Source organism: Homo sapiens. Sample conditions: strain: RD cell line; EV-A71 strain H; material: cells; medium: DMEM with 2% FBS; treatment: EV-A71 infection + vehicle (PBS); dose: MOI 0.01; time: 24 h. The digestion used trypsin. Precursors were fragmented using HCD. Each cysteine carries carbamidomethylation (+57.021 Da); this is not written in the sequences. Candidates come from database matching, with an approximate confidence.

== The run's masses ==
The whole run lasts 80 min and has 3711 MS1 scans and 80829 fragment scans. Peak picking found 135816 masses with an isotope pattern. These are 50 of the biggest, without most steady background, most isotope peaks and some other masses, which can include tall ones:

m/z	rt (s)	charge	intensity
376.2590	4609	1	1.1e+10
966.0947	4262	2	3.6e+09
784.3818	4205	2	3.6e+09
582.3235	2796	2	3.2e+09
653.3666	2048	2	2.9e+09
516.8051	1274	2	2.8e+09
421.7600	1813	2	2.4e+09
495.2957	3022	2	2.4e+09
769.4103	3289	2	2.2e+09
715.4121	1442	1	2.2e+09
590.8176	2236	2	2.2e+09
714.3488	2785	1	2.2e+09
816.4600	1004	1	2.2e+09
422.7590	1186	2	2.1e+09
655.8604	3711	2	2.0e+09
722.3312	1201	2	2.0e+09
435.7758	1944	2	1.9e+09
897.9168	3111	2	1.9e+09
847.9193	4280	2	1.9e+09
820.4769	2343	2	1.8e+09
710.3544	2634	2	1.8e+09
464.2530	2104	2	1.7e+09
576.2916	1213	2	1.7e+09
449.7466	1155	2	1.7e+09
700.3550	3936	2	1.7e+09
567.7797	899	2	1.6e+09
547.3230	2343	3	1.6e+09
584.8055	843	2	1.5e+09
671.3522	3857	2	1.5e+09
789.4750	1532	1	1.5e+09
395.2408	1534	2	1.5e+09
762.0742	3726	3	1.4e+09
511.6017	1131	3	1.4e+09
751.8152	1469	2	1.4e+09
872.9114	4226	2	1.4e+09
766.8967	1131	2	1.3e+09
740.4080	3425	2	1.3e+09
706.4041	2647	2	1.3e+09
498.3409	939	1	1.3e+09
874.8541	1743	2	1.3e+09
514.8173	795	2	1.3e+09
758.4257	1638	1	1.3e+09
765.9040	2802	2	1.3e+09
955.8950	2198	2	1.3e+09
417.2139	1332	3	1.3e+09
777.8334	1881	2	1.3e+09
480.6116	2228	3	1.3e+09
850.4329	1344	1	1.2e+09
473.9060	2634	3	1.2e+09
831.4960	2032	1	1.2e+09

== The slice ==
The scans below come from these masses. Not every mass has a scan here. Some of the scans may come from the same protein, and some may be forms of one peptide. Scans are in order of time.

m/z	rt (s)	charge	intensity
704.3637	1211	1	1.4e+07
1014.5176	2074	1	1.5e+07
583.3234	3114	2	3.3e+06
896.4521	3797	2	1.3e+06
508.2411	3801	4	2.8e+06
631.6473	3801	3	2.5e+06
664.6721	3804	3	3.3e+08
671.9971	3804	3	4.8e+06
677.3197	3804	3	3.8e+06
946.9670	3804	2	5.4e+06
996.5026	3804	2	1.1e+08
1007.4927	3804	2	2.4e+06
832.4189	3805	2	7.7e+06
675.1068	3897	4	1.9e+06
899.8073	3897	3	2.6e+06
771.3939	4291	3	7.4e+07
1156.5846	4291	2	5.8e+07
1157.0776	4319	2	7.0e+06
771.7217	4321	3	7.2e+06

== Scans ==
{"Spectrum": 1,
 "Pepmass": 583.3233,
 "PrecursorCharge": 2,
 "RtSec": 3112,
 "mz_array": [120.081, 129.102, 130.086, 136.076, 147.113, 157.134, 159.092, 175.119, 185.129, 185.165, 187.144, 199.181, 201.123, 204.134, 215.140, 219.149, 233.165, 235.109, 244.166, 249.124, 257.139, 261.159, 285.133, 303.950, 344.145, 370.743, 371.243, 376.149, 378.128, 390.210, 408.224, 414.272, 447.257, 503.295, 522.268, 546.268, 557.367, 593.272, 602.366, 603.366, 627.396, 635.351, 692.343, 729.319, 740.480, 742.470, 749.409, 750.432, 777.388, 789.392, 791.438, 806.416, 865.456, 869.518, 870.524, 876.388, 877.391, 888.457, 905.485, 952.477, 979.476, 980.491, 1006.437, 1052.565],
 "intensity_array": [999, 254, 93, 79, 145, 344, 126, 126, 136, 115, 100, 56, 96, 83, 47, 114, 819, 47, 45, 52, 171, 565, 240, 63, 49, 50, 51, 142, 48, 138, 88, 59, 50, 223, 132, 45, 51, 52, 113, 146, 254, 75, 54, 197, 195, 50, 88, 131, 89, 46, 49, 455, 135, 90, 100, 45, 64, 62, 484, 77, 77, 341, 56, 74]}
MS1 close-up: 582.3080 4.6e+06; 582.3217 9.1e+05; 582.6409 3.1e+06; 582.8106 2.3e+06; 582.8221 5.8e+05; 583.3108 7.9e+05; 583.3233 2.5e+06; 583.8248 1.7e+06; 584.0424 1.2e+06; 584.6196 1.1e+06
Assigned peaks: 120.081 -> immonium F | 233.165 -> a2 | 261.159 -> b2 | 905.485 -> b8 | 806.416 -> y7 | 129.102 -> y1-H2O | 147.113 -> y1 | 522.268 -> y4 | 130.086 -> y1-NH3 | 408.224 -> y3 | 635.351 -> y5 | 888.457 -> b8-NH3 | 789.392 -> y7-NH3
Interpretation: LFVGNLNFNK (99%)

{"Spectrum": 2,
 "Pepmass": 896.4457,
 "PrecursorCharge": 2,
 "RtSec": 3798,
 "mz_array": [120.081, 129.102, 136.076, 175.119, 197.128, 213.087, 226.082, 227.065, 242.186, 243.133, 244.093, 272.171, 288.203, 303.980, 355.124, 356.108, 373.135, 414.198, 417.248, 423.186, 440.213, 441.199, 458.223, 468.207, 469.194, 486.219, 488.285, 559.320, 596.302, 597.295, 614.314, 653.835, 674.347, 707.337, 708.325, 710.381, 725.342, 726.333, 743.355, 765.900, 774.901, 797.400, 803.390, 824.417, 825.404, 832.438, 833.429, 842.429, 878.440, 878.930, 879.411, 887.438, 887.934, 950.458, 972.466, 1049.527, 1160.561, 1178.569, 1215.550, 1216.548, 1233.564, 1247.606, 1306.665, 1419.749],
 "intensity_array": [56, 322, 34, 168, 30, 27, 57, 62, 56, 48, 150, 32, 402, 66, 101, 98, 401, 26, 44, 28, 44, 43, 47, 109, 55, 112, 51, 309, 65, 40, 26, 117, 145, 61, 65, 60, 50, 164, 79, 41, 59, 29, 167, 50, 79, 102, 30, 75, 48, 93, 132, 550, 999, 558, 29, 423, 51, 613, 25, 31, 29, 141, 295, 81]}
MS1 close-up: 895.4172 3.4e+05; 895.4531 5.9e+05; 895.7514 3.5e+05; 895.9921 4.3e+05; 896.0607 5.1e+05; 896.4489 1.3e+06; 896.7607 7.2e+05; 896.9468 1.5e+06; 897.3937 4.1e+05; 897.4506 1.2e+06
Assigned peaks: 887.934 -> precursor-NH3 2+ | 1178.569 -> y10 | 950.458 -> y8 | 887.438 -> precursor-H2O 2+ | 1049.527 -> y9 | 288.203 -> y2 | 373.135 -> b3 | 559.320 -> y5 | 1306.665 -> y11 | 175.119 -> y1 | 803.390 -> y7 | 726.333 -> b6-NH3 | 244.093 -> b2 | 674.347 -> y6 | 653.835 -> y11 2+ | 486.219 -> b4 | 468.207 -> b4-H2O | 355.124 -> b3-H2O | 356.108 -> b3-NH3 | 1419.749 -> y12 | 743.355 -> b6 | 825.404 -> b7-NH3 | 842.429 -> b7 | 596.302 -> b5-H2O | 227.065 -> b2-NH3 | 710.381 -> y12 2+ | 774.901 -> y13 2+ | 226.082 -> b2-H2O | 242.186 -> internal-LK | 120.081 -> immonium F | 469.194 -> b4-NH3 | 488.285 -> y4 | 1160.561 -> y10-H2O | 725.342 -> b6-H2O | 824.417 -> b7-H2O | 243.133 -> internal-EL | 458.223 -> a4 | 417.248 -> y3 | 765.900 -> y13-H2O 2+ | 1216.548 -> b10-NH3 | 1233.564 -> b10 | 972.466 -> b8-NH3 | 614.314 -> b5 | 1215.550 -> b10-H2O
Interpretation: QDELKEVFEDAAEIR (99%)

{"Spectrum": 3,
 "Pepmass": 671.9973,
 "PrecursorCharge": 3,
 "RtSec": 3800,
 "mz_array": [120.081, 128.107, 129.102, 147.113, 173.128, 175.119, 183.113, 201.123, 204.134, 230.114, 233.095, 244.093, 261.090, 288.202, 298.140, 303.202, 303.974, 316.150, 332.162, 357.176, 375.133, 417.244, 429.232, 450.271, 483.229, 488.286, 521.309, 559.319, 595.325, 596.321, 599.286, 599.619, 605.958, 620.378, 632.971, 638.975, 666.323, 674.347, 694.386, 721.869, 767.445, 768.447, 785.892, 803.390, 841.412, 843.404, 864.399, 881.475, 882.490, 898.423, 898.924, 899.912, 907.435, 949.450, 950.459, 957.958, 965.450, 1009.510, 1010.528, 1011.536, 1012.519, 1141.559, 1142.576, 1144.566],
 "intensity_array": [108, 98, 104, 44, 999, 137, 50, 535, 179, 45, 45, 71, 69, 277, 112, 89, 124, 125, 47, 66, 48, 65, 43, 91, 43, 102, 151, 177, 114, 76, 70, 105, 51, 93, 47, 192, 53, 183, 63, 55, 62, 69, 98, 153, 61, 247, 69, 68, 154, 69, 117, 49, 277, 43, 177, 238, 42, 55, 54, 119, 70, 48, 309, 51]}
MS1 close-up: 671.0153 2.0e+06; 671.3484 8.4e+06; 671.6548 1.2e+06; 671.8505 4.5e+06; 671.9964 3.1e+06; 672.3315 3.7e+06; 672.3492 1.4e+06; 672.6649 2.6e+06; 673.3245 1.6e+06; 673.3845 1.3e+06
Against scan 2, the neutral mass is about 222.09 Da heavier. The peaks in common include scan 2's y1, y2, y3, y4, y5, y6, y7 and y8. Shifted by that mass: that scan's b6 to 965.450 (b8 here).
Assigned peaks: 173.128 -> a2 | 201.123 -> b2 | 288.202 -> y2 | 907.435 -> y15 2+ | 843.404 -> y14 2+ | 957.958 -> y16 2+ | 638.975 -> y16 3+ | 674.347 -> y6 | 950.459 -> y8 | 559.319 -> y5 | 803.390 -> y7 | 175.119 -> y1 | 898.924 -> y15-NH3 2+ | 120.081 -> immonium F | 488.286 -> y4 | 785.892 -> y13 2+ | 244.093 -> internal-QD | 898.423 -> y15-H2O 2+ | 417.244 -> y3 | 666.323 -> precursor-NH3 3+ | 183.113 -> b2-H2O | 230.114 -> internal-TQ | 949.450 -> y16-NH3 2+ | 483.229 -> b8 2+ | 965.450 -> b8
Interpretation: VTQDELKEVFEDAAEIR + a sodium ion in place of a proton (+21.982 Da) (site open) (90%)

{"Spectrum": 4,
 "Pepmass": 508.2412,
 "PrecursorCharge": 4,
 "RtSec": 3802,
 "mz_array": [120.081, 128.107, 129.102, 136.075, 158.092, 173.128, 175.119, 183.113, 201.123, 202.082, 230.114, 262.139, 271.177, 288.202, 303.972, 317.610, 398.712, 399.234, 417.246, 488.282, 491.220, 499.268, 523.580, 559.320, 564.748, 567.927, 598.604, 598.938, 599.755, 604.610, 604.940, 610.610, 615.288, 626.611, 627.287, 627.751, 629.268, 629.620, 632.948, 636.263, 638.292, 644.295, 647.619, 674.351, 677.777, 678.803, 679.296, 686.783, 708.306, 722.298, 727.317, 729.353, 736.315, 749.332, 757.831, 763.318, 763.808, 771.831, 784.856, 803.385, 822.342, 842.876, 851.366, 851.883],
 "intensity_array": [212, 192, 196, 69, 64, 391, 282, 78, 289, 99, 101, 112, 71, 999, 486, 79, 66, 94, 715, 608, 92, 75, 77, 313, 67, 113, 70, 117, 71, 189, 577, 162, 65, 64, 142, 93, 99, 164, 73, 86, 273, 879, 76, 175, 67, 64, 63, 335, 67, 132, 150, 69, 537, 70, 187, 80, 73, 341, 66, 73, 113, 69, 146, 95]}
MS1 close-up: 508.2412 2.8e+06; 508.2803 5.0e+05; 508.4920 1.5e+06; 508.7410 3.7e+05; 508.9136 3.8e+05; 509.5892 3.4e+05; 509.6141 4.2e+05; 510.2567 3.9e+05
Against scan 3, the neutral mass is about 15.97 Da heavier. Recurring here: scan 3's b2, y1, y2, y3, y4, y5, y6 and y7. Shifted by that mass, divided by the ion's charge: scan 3's y16 3+ to 644.295.
Assigned peaks: 288.202 -> y2 | 644.295 -> y16 3+ | 417.246 -> y3 | 488.282 -> y4 | 736.315 -> b12 2+ | 173.128 -> a2 | 771.831 -> b13 2+ | 559.320 -> y5 | 201.123 -> b2 | 175.119 -> y1 | 120.081 -> immonium F | 674.351 -> y6 | 610.610 -> y15 3+ | 727.317 -> b12-H2O 2+ | 567.927 -> y14 3+ | 230.114 -> internal-TQ | 399.234 -> y3-H2O | 763.318 -> b13-NH3 2+ | 183.113 -> b2-H2O | 803.385 -> y7 | 271.177 -> y2-NH3 | 599.755 -> y10-H2O 2+ | 842.876 -> y14-NH3 2+ | 729.353 -> y12 2+ | 398.712 -> b7-H2O 2+ | 678.803 -> b11 2+ | 158.092 -> y1-NH3
Interpretation: VTQDELKEVFEDAAEIR plus a calcium ion in place of two protons (+37.947 Da), site not determined (90%)

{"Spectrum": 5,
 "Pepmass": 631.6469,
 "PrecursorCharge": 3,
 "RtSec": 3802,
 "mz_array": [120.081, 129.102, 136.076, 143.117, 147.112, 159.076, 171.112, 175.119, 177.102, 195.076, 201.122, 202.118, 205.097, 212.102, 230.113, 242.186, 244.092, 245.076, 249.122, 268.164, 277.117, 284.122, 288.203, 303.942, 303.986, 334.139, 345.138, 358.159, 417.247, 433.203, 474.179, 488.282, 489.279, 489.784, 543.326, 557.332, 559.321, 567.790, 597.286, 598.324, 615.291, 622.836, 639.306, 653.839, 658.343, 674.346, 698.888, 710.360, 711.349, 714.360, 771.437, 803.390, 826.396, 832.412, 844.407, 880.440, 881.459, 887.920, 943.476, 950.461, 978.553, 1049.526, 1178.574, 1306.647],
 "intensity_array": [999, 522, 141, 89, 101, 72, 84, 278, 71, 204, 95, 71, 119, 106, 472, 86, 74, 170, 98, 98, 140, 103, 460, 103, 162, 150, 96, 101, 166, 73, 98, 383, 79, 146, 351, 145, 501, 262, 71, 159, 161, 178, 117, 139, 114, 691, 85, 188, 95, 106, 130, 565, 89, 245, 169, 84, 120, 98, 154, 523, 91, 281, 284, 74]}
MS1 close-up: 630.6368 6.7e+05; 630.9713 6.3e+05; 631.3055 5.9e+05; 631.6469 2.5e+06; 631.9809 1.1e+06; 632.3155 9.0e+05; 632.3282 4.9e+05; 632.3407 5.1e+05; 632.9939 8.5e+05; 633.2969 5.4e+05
Against scan 2, the neutral mass is about 101.04 Da heavier. Shared peaks include scan 2's y5, y6, y7, y8, y9, y10, y11 and y11 2+. Shifted by that mass: scan 2's b2 to 345.138 (b3 here), b3 to 474.179 (b4 here), b6 to 844.407 (b7 here), b7 to 943.476 (b8 here).
Assigned peaks: 120.081 -> immonium F | 674.346 -> y6 | 803.390 -> y7 | 950.461 -> y8 | 559.321 -> y5 | 230.113 -> b2 | 288.203 -> y2 | 488.282 -> y4 | 1178.574 -> y10 | 1049.526 -> y9 | 175.119 -> y1 | 832.412 -> y14 2+ | 245.076 -> internal-DE | 844.407 -> b7 | 417.247 -> y3 | 943.476 -> b8 | 277.117 -> internal-FE | 653.839 -> y11 2+ | 212.102 -> b2-H2O | 358.159 -> internal-DEL | 249.122 -> internal-FE-CO | 474.179 -> b4 | 887.920 -> y15-NH3 2+ | 345.138 -> b3 | 826.396 -> b7-H2O | 242.186 -> internal-LK | 1306.647 -> y11 | 244.092 -> internal-QD | 202.118 -> a2
Interpretation: TQDELKEVFEDAAEIR (99%)

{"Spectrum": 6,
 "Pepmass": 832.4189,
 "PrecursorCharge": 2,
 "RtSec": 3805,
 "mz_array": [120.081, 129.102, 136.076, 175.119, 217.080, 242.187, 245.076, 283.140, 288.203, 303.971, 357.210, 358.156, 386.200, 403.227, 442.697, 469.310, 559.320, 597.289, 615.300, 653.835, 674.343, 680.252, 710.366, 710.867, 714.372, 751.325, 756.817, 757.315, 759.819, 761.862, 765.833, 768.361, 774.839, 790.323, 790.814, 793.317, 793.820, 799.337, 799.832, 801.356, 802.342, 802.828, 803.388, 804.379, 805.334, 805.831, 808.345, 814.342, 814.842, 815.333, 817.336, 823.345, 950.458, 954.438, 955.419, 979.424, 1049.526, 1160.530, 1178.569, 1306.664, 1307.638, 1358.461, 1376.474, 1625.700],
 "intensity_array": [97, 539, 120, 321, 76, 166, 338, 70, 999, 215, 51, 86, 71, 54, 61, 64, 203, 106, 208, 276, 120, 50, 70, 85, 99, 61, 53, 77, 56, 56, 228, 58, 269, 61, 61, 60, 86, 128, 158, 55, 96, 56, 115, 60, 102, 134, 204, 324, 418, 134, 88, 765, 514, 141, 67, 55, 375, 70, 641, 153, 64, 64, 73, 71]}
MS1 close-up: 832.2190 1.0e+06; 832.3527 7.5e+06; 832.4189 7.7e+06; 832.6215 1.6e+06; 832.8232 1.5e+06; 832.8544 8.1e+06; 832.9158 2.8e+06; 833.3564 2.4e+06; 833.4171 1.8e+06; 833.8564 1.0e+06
Compared with scan 2, the neutral mass is about 128.05 Da lighter. Shared peaks include scan 2's y5, y6, y7, y8, y9, y10, y11 and y11 2+. Shifted by that mass: scan 2's b3 to 245.076 (b2 here), b6 to 615.300 (b5 here), b7 to 714.372 (b6 here).
Assigned peaks: 288.203 -> y2 | 1178.569 -> y10 | 950.458 -> y8 | 1049.526 -> y9 | 245.076 -> b2 | 175.119 -> y1 | 653.835 -> y11 2+ | 615.300 -> b5 | 559.320 -> y5 | 242.187 -> internal-LK | 1306.664 -> y11 | 674.343 -> y6 | 803.388 -> y7 | 597.289 -> b5-H2O | 714.372 -> b6 | 120.081 -> immonium F | 217.080 -> a2 | 357.210 -> internal-KEV
Interpretation: DELKEVFEDAAEIR (99%)

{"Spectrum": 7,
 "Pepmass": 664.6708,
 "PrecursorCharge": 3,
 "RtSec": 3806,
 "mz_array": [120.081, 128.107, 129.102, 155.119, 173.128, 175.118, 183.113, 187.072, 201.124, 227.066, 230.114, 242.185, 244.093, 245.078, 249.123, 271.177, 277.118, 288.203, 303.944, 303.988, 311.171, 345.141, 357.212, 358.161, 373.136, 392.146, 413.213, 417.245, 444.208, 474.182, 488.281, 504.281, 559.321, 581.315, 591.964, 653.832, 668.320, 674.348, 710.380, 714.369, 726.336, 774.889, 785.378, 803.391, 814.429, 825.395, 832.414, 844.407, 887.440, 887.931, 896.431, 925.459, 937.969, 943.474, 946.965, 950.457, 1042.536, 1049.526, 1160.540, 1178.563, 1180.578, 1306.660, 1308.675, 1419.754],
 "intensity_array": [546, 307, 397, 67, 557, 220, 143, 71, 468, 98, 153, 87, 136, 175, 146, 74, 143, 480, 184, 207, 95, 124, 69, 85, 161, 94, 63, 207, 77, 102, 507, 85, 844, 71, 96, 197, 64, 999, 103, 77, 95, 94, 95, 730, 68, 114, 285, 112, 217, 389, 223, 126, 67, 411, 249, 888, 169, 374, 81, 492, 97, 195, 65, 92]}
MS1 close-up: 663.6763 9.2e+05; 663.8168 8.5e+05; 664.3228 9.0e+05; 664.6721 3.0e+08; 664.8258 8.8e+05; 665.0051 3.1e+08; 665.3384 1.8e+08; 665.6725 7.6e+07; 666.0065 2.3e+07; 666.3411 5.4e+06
Relative to scan 3, this peptide measures about 21.98 Da lighter. Shared peaks include scan 3's y1, y2, y3, y4, y5, y6, y7 and y8. Shifted by that mass, divided by the ion's charge: that scan's b8 to 943.474, y13 2+ to 774.889, y14 2+ to 832.414, y15 2+ to 896.431, y16 2+ to 946.965.
Assigned peaks: 674.348 -> y6 | 950.457 -> y8 | 559.321 -> y5 | 803.391 -> y7 | 173.128 -> a2 | 120.081 -> immonium F | 488.281 -> y4 | 1178.563 -> y10 | 288.203 -> y2 | 201.124 -> b2 | 943.474 -> b8 | 887.931 -> y15-NH3 2+ | 1049.526 -> y9 | 832.414 -> y14 2+ | 946.965 -> y16 2+ | 896.431 -> y15 2+ | 175.118 -> y1 | 887.440 -> y15-H2O 2+ | 417.245 -> y3 | 653.832 -> y11 2+ | 1306.660 -> y11 | 245.078 -> internal-DE | 1042.536 -> b9 | 373.136 -> internal-QDE | 230.114 -> internal-TQ | 249.123 -> internal-FE-CO | 183.113 -> b2-H2O | 277.118 -> internal-FE | 244.093 -> internal-QD | 925.459 -> b8-H2O | 345.141 -> internal-TQD | 710.380 -> y12 2+ | 474.182 -> internal-TQDE | 227.066 -> internal-DE-H2O | 785.378 -> y7-H2O | 311.171 -> b3-H2O | 774.889 -> y13 2+ | 392.146 -> internal-FED | 1419.754 -> y12 | 242.185 -> internal-LK | 504.281 -> internal-KEVF | 358.161 -> internal-DEL | 1160.540 -> y10-H2O | 444.208 -> b4 | 271.177 -> y2-NH3 | 187.072 -> internal-DA | 357.212 -> internal-KEV | 814.429 -> b7 | 937.969 -> y16-H2O 2+ | 668.320 -> b6-H2O
Interpretation: VTQDELKEVFEDAAEIR (99%)

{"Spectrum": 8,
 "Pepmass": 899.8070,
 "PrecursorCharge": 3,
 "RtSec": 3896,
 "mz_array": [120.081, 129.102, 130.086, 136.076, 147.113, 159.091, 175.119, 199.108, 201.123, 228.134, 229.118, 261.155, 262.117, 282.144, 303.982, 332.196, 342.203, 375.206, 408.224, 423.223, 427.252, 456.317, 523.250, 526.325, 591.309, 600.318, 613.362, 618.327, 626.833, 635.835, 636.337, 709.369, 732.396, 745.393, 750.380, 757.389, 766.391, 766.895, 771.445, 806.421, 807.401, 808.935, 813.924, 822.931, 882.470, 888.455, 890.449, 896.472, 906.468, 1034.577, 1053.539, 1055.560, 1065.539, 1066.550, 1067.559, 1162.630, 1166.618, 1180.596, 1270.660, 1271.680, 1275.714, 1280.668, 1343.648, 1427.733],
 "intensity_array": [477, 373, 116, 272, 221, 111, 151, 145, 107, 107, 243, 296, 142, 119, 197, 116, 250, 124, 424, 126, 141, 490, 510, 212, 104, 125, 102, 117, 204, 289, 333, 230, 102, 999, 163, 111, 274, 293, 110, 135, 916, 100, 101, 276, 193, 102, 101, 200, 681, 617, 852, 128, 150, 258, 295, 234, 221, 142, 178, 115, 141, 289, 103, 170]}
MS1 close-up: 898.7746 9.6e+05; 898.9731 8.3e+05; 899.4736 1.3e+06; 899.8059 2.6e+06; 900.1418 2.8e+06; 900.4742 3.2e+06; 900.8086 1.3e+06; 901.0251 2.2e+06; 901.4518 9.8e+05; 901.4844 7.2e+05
Assigned peaks: 807.401 -> y7 | 1053.539 -> y9 | 906.468 -> y8 | 523.250 -> y4 | 120.081 -> b2-H2O 2+ | 408.224 -> y3 | 129.102 -> y1-H2O | 636.337 -> y5 | 261.155 -> y2 | 766.895 -> b14 2+ isotope | 1280.668 -> y11 | 635.835 -> b12 2+ | 822.931 -> b15 2+ | 766.391 -> b14 2+ | 229.118 -> internal-VE | 709.369 -> b13 2+ | 1166.618 -> y10 | 147.113 -> y1 | 626.833 -> b12-H2O 2+ | 896.472 -> b16 2+ | 882.470 -> b8-H2O | 1270.660 -> b12 | 1427.733 -> y12 | 750.380 -> y6 | 199.108 -> internal-PT | 262.117 -> internal-FN | 600.318 -> b11 2+ | 375.206 -> internal-FNL | 130.086 -> y1-NH3 | 757.389 -> b14-H2O 2+ | 771.445 -> b7 | 228.134 -> internal-NL | 201.123 -> internal-VE-CO | 591.309 -> b11-H2O 2+ | 613.362 -> b5 | 890.449 -> y16-H2O 2+ | 813.924 -> b15-H2O 2+
Interpretation: KQKVEGTEPTTAFNLFVGNLN(deam)FNK (99%)

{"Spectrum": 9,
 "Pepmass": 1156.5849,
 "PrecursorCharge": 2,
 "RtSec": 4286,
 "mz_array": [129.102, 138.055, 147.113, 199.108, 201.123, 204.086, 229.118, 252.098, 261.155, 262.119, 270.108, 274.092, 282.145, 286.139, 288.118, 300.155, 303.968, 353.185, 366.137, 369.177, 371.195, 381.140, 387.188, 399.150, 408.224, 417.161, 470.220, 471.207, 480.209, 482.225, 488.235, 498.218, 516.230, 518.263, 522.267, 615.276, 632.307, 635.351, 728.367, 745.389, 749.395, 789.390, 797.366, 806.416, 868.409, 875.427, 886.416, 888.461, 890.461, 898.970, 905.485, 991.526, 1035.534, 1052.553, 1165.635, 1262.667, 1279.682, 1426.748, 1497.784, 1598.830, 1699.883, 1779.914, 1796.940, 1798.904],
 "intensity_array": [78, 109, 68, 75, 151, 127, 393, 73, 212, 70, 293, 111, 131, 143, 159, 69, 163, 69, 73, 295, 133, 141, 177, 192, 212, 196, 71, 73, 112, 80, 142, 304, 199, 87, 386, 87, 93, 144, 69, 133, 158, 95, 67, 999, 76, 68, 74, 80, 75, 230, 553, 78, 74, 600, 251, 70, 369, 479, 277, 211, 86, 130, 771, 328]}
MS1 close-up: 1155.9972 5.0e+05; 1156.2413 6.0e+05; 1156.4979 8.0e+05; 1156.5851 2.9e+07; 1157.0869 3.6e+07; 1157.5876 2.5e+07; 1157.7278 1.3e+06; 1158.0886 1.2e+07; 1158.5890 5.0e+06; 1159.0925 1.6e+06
Against scan 1, the neutral mass is about 1146.52 Da heavier. The peaks in common include that scan's y1, y3, y4, y5 and y7.
Assigned peaks: 806.416 -> y7 | 1796.940 -> y16 | 1052.553 -> y9 | 905.485 -> y8 | 1426.748 -> y12 | 229.118 -> b2 | 522.267 -> y4 | 1279.682 -> y11 | 498.218 -> b5-H2O | 369.177 -> b4-H2O | 270.108 -> internal-EGT-H2O | 1497.784 -> y13 | 1165.635 -> y10 | 898.970 -> y16 2+ | 408.224 -> y3 | 261.155 -> y2 | 1598.830 -> y14 | 516.230 -> b5 | 417.161 -> internal-EGTE | 387.188 -> b4 | 288.118 -> internal-EGT | 749.395 -> y6 | 201.123 -> a2 | 635.351 -> y5 | 286.139 -> b3 | 488.235 -> a5 | 371.195 -> internal-PTTA | 282.145 -> internal-PTT-H2O | 1779.914 -> y16-NH3 | 789.390 -> y7-NH3 | 632.307 -> internal-PTTAFN | 518.263 -> internal-PTTAF | 1699.883 -> y15 | 888.461 -> y8-NH3 | 129.102 -> y1-H2O | 868.409 -> b9-H2O | 199.108 -> internal-PT | 890.461 -> y16-NH3 2+ | 1035.534 -> y9-NH3 | 886.416 -> b9 | 262.119 -> internal-FN | 300.155 -> internal-PTT | 147.113 -> y1 | 797.366 -> b8-H2O
Interpretation: VEGTEPTTAFNLFVGNLNFNK (99%)

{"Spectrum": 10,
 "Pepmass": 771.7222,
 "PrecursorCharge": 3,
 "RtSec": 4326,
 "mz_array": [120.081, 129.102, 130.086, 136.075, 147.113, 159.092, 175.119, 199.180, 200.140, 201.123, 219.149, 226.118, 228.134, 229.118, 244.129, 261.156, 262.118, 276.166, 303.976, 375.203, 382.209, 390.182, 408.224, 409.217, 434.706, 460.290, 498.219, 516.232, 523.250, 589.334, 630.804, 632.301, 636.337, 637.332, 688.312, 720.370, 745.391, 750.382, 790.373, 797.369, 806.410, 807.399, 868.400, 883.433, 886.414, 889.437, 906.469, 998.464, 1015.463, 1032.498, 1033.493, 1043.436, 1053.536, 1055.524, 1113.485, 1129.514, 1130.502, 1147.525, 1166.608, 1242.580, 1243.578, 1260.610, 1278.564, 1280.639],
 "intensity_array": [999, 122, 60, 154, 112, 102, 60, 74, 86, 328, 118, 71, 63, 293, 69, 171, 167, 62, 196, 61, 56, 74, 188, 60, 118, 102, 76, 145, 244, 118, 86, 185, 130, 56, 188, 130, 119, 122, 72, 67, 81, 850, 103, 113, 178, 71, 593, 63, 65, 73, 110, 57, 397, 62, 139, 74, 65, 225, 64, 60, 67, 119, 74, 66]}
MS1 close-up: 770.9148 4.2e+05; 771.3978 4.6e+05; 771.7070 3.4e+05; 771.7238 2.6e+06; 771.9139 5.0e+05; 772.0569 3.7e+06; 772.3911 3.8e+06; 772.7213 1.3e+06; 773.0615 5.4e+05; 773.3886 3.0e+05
Compared with scan 9, the neutral mass is about 0.99 Da heavier. Shared peaks include that scan's b2, b5, b9, y1, y2 and y3. Moved by the same mass: that scan's y4 to 523.250, y5 to 636.337, y6 to 750.382, y7 to 807.399, y8 to 906.469.
Assigned peaks: 120.081 -> immonium F | 807.399 -> y7 | 906.469 -> y8 | 1053.536 -> y9 | 201.123 -> a2 | 229.118 -> b2 | 523.250 -> y4 | 1147.525 -> b11 | 408.224 -> y3 | 632.301 -> internal-PTTAFN | 886.414 -> b9 | 261.156 -> y2 | 262.118 -> internal-FN | 516.232 -> b5 | 636.337 -> y5 | 129.102 -> y1-H2O | 750.382 -> y6 | 1260.610 -> b12 | 147.113 -> y1 | 1033.493 -> b10 | 868.400 -> b9-H2O | 200.140 -> internal-NL-CO | 498.219 -> b5-H2O | 1129.514 -> b11-H2O | 790.373 -> y7-NH3 | 889.437 -> y8-NH3 | 244.129 -> y2-NH3 | 1243.578 -> b12-NH3 | 797.369 -> b8-H2O | 1015.463 -> b10-H2O | 1130.502 -> b11-NH3 | 1166.608 -> y10 | 228.134 -> internal-NL | 375.203 -> internal-FNL | 130.086 -> y1-NH3
Interpretation: VEGTEPTTAFNLFVGNLN(deam)FNK (99%)

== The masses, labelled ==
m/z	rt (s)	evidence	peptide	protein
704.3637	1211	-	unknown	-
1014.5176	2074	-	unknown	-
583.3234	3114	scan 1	LFVGNLNFNK	NCL
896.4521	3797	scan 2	QDELKEVFEDAAEIR	NCL
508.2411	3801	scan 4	VTQDELKEVFEDAAEIR, carrying a calcium ion in place of two protons (+37.947 Da) at an undetermined site	NCL
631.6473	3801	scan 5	TQDELKEVFEDAAEIR	NCL
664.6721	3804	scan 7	VTQDELKEVFEDAAEIR	NCL
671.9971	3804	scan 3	VTQDELKEVFEDAAEIR with a sodium ion in place of a proton (+21.982 Da); the site is not settled	NCL
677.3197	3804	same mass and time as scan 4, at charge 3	VTQDELKEVFEDAAEIR with a calcium ion in place of two protons (+37.947 Da); the site is not settled	NCL
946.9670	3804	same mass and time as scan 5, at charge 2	TQDELKEVFEDAAEIR	NCL
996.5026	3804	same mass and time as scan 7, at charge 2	VTQDELKEVFEDAAEIR	NCL
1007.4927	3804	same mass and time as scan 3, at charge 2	VTQDELKEVFEDAAEIR and a sodium ion in place of a proton (+21.982 Da), position not fixed by the fragments	NCL
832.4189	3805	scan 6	DELKEVFEDAAEIR	NCL
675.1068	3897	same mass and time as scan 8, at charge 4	KQKVEGTEPTTAFNLFVGNLN(deam)FNK	NCL
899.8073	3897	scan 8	KQKVEGTEPTTAFNLFVGNLN(deam)FNK	NCL
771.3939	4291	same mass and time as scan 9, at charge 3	VEGTEPTTAFNLFVGNLNFNK	NCL
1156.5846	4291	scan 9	VEGTEPTTAFNLFVGNLNFNK	NCL
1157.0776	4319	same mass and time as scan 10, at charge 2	VEGTEPTTAFNLFVGNLN(deam)FNK	NCL
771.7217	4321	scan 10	VEGTEPTTAFNLFVGNLN(deam)FNK	NCL

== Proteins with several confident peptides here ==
- Scans 1, 2, 3, 4, 5, 6, 7, 8, 9 and 10: 7 peptides of Nucleolin (NCL, P19338). These scans cover residues 295-318 and 404-420 of its 710 residues.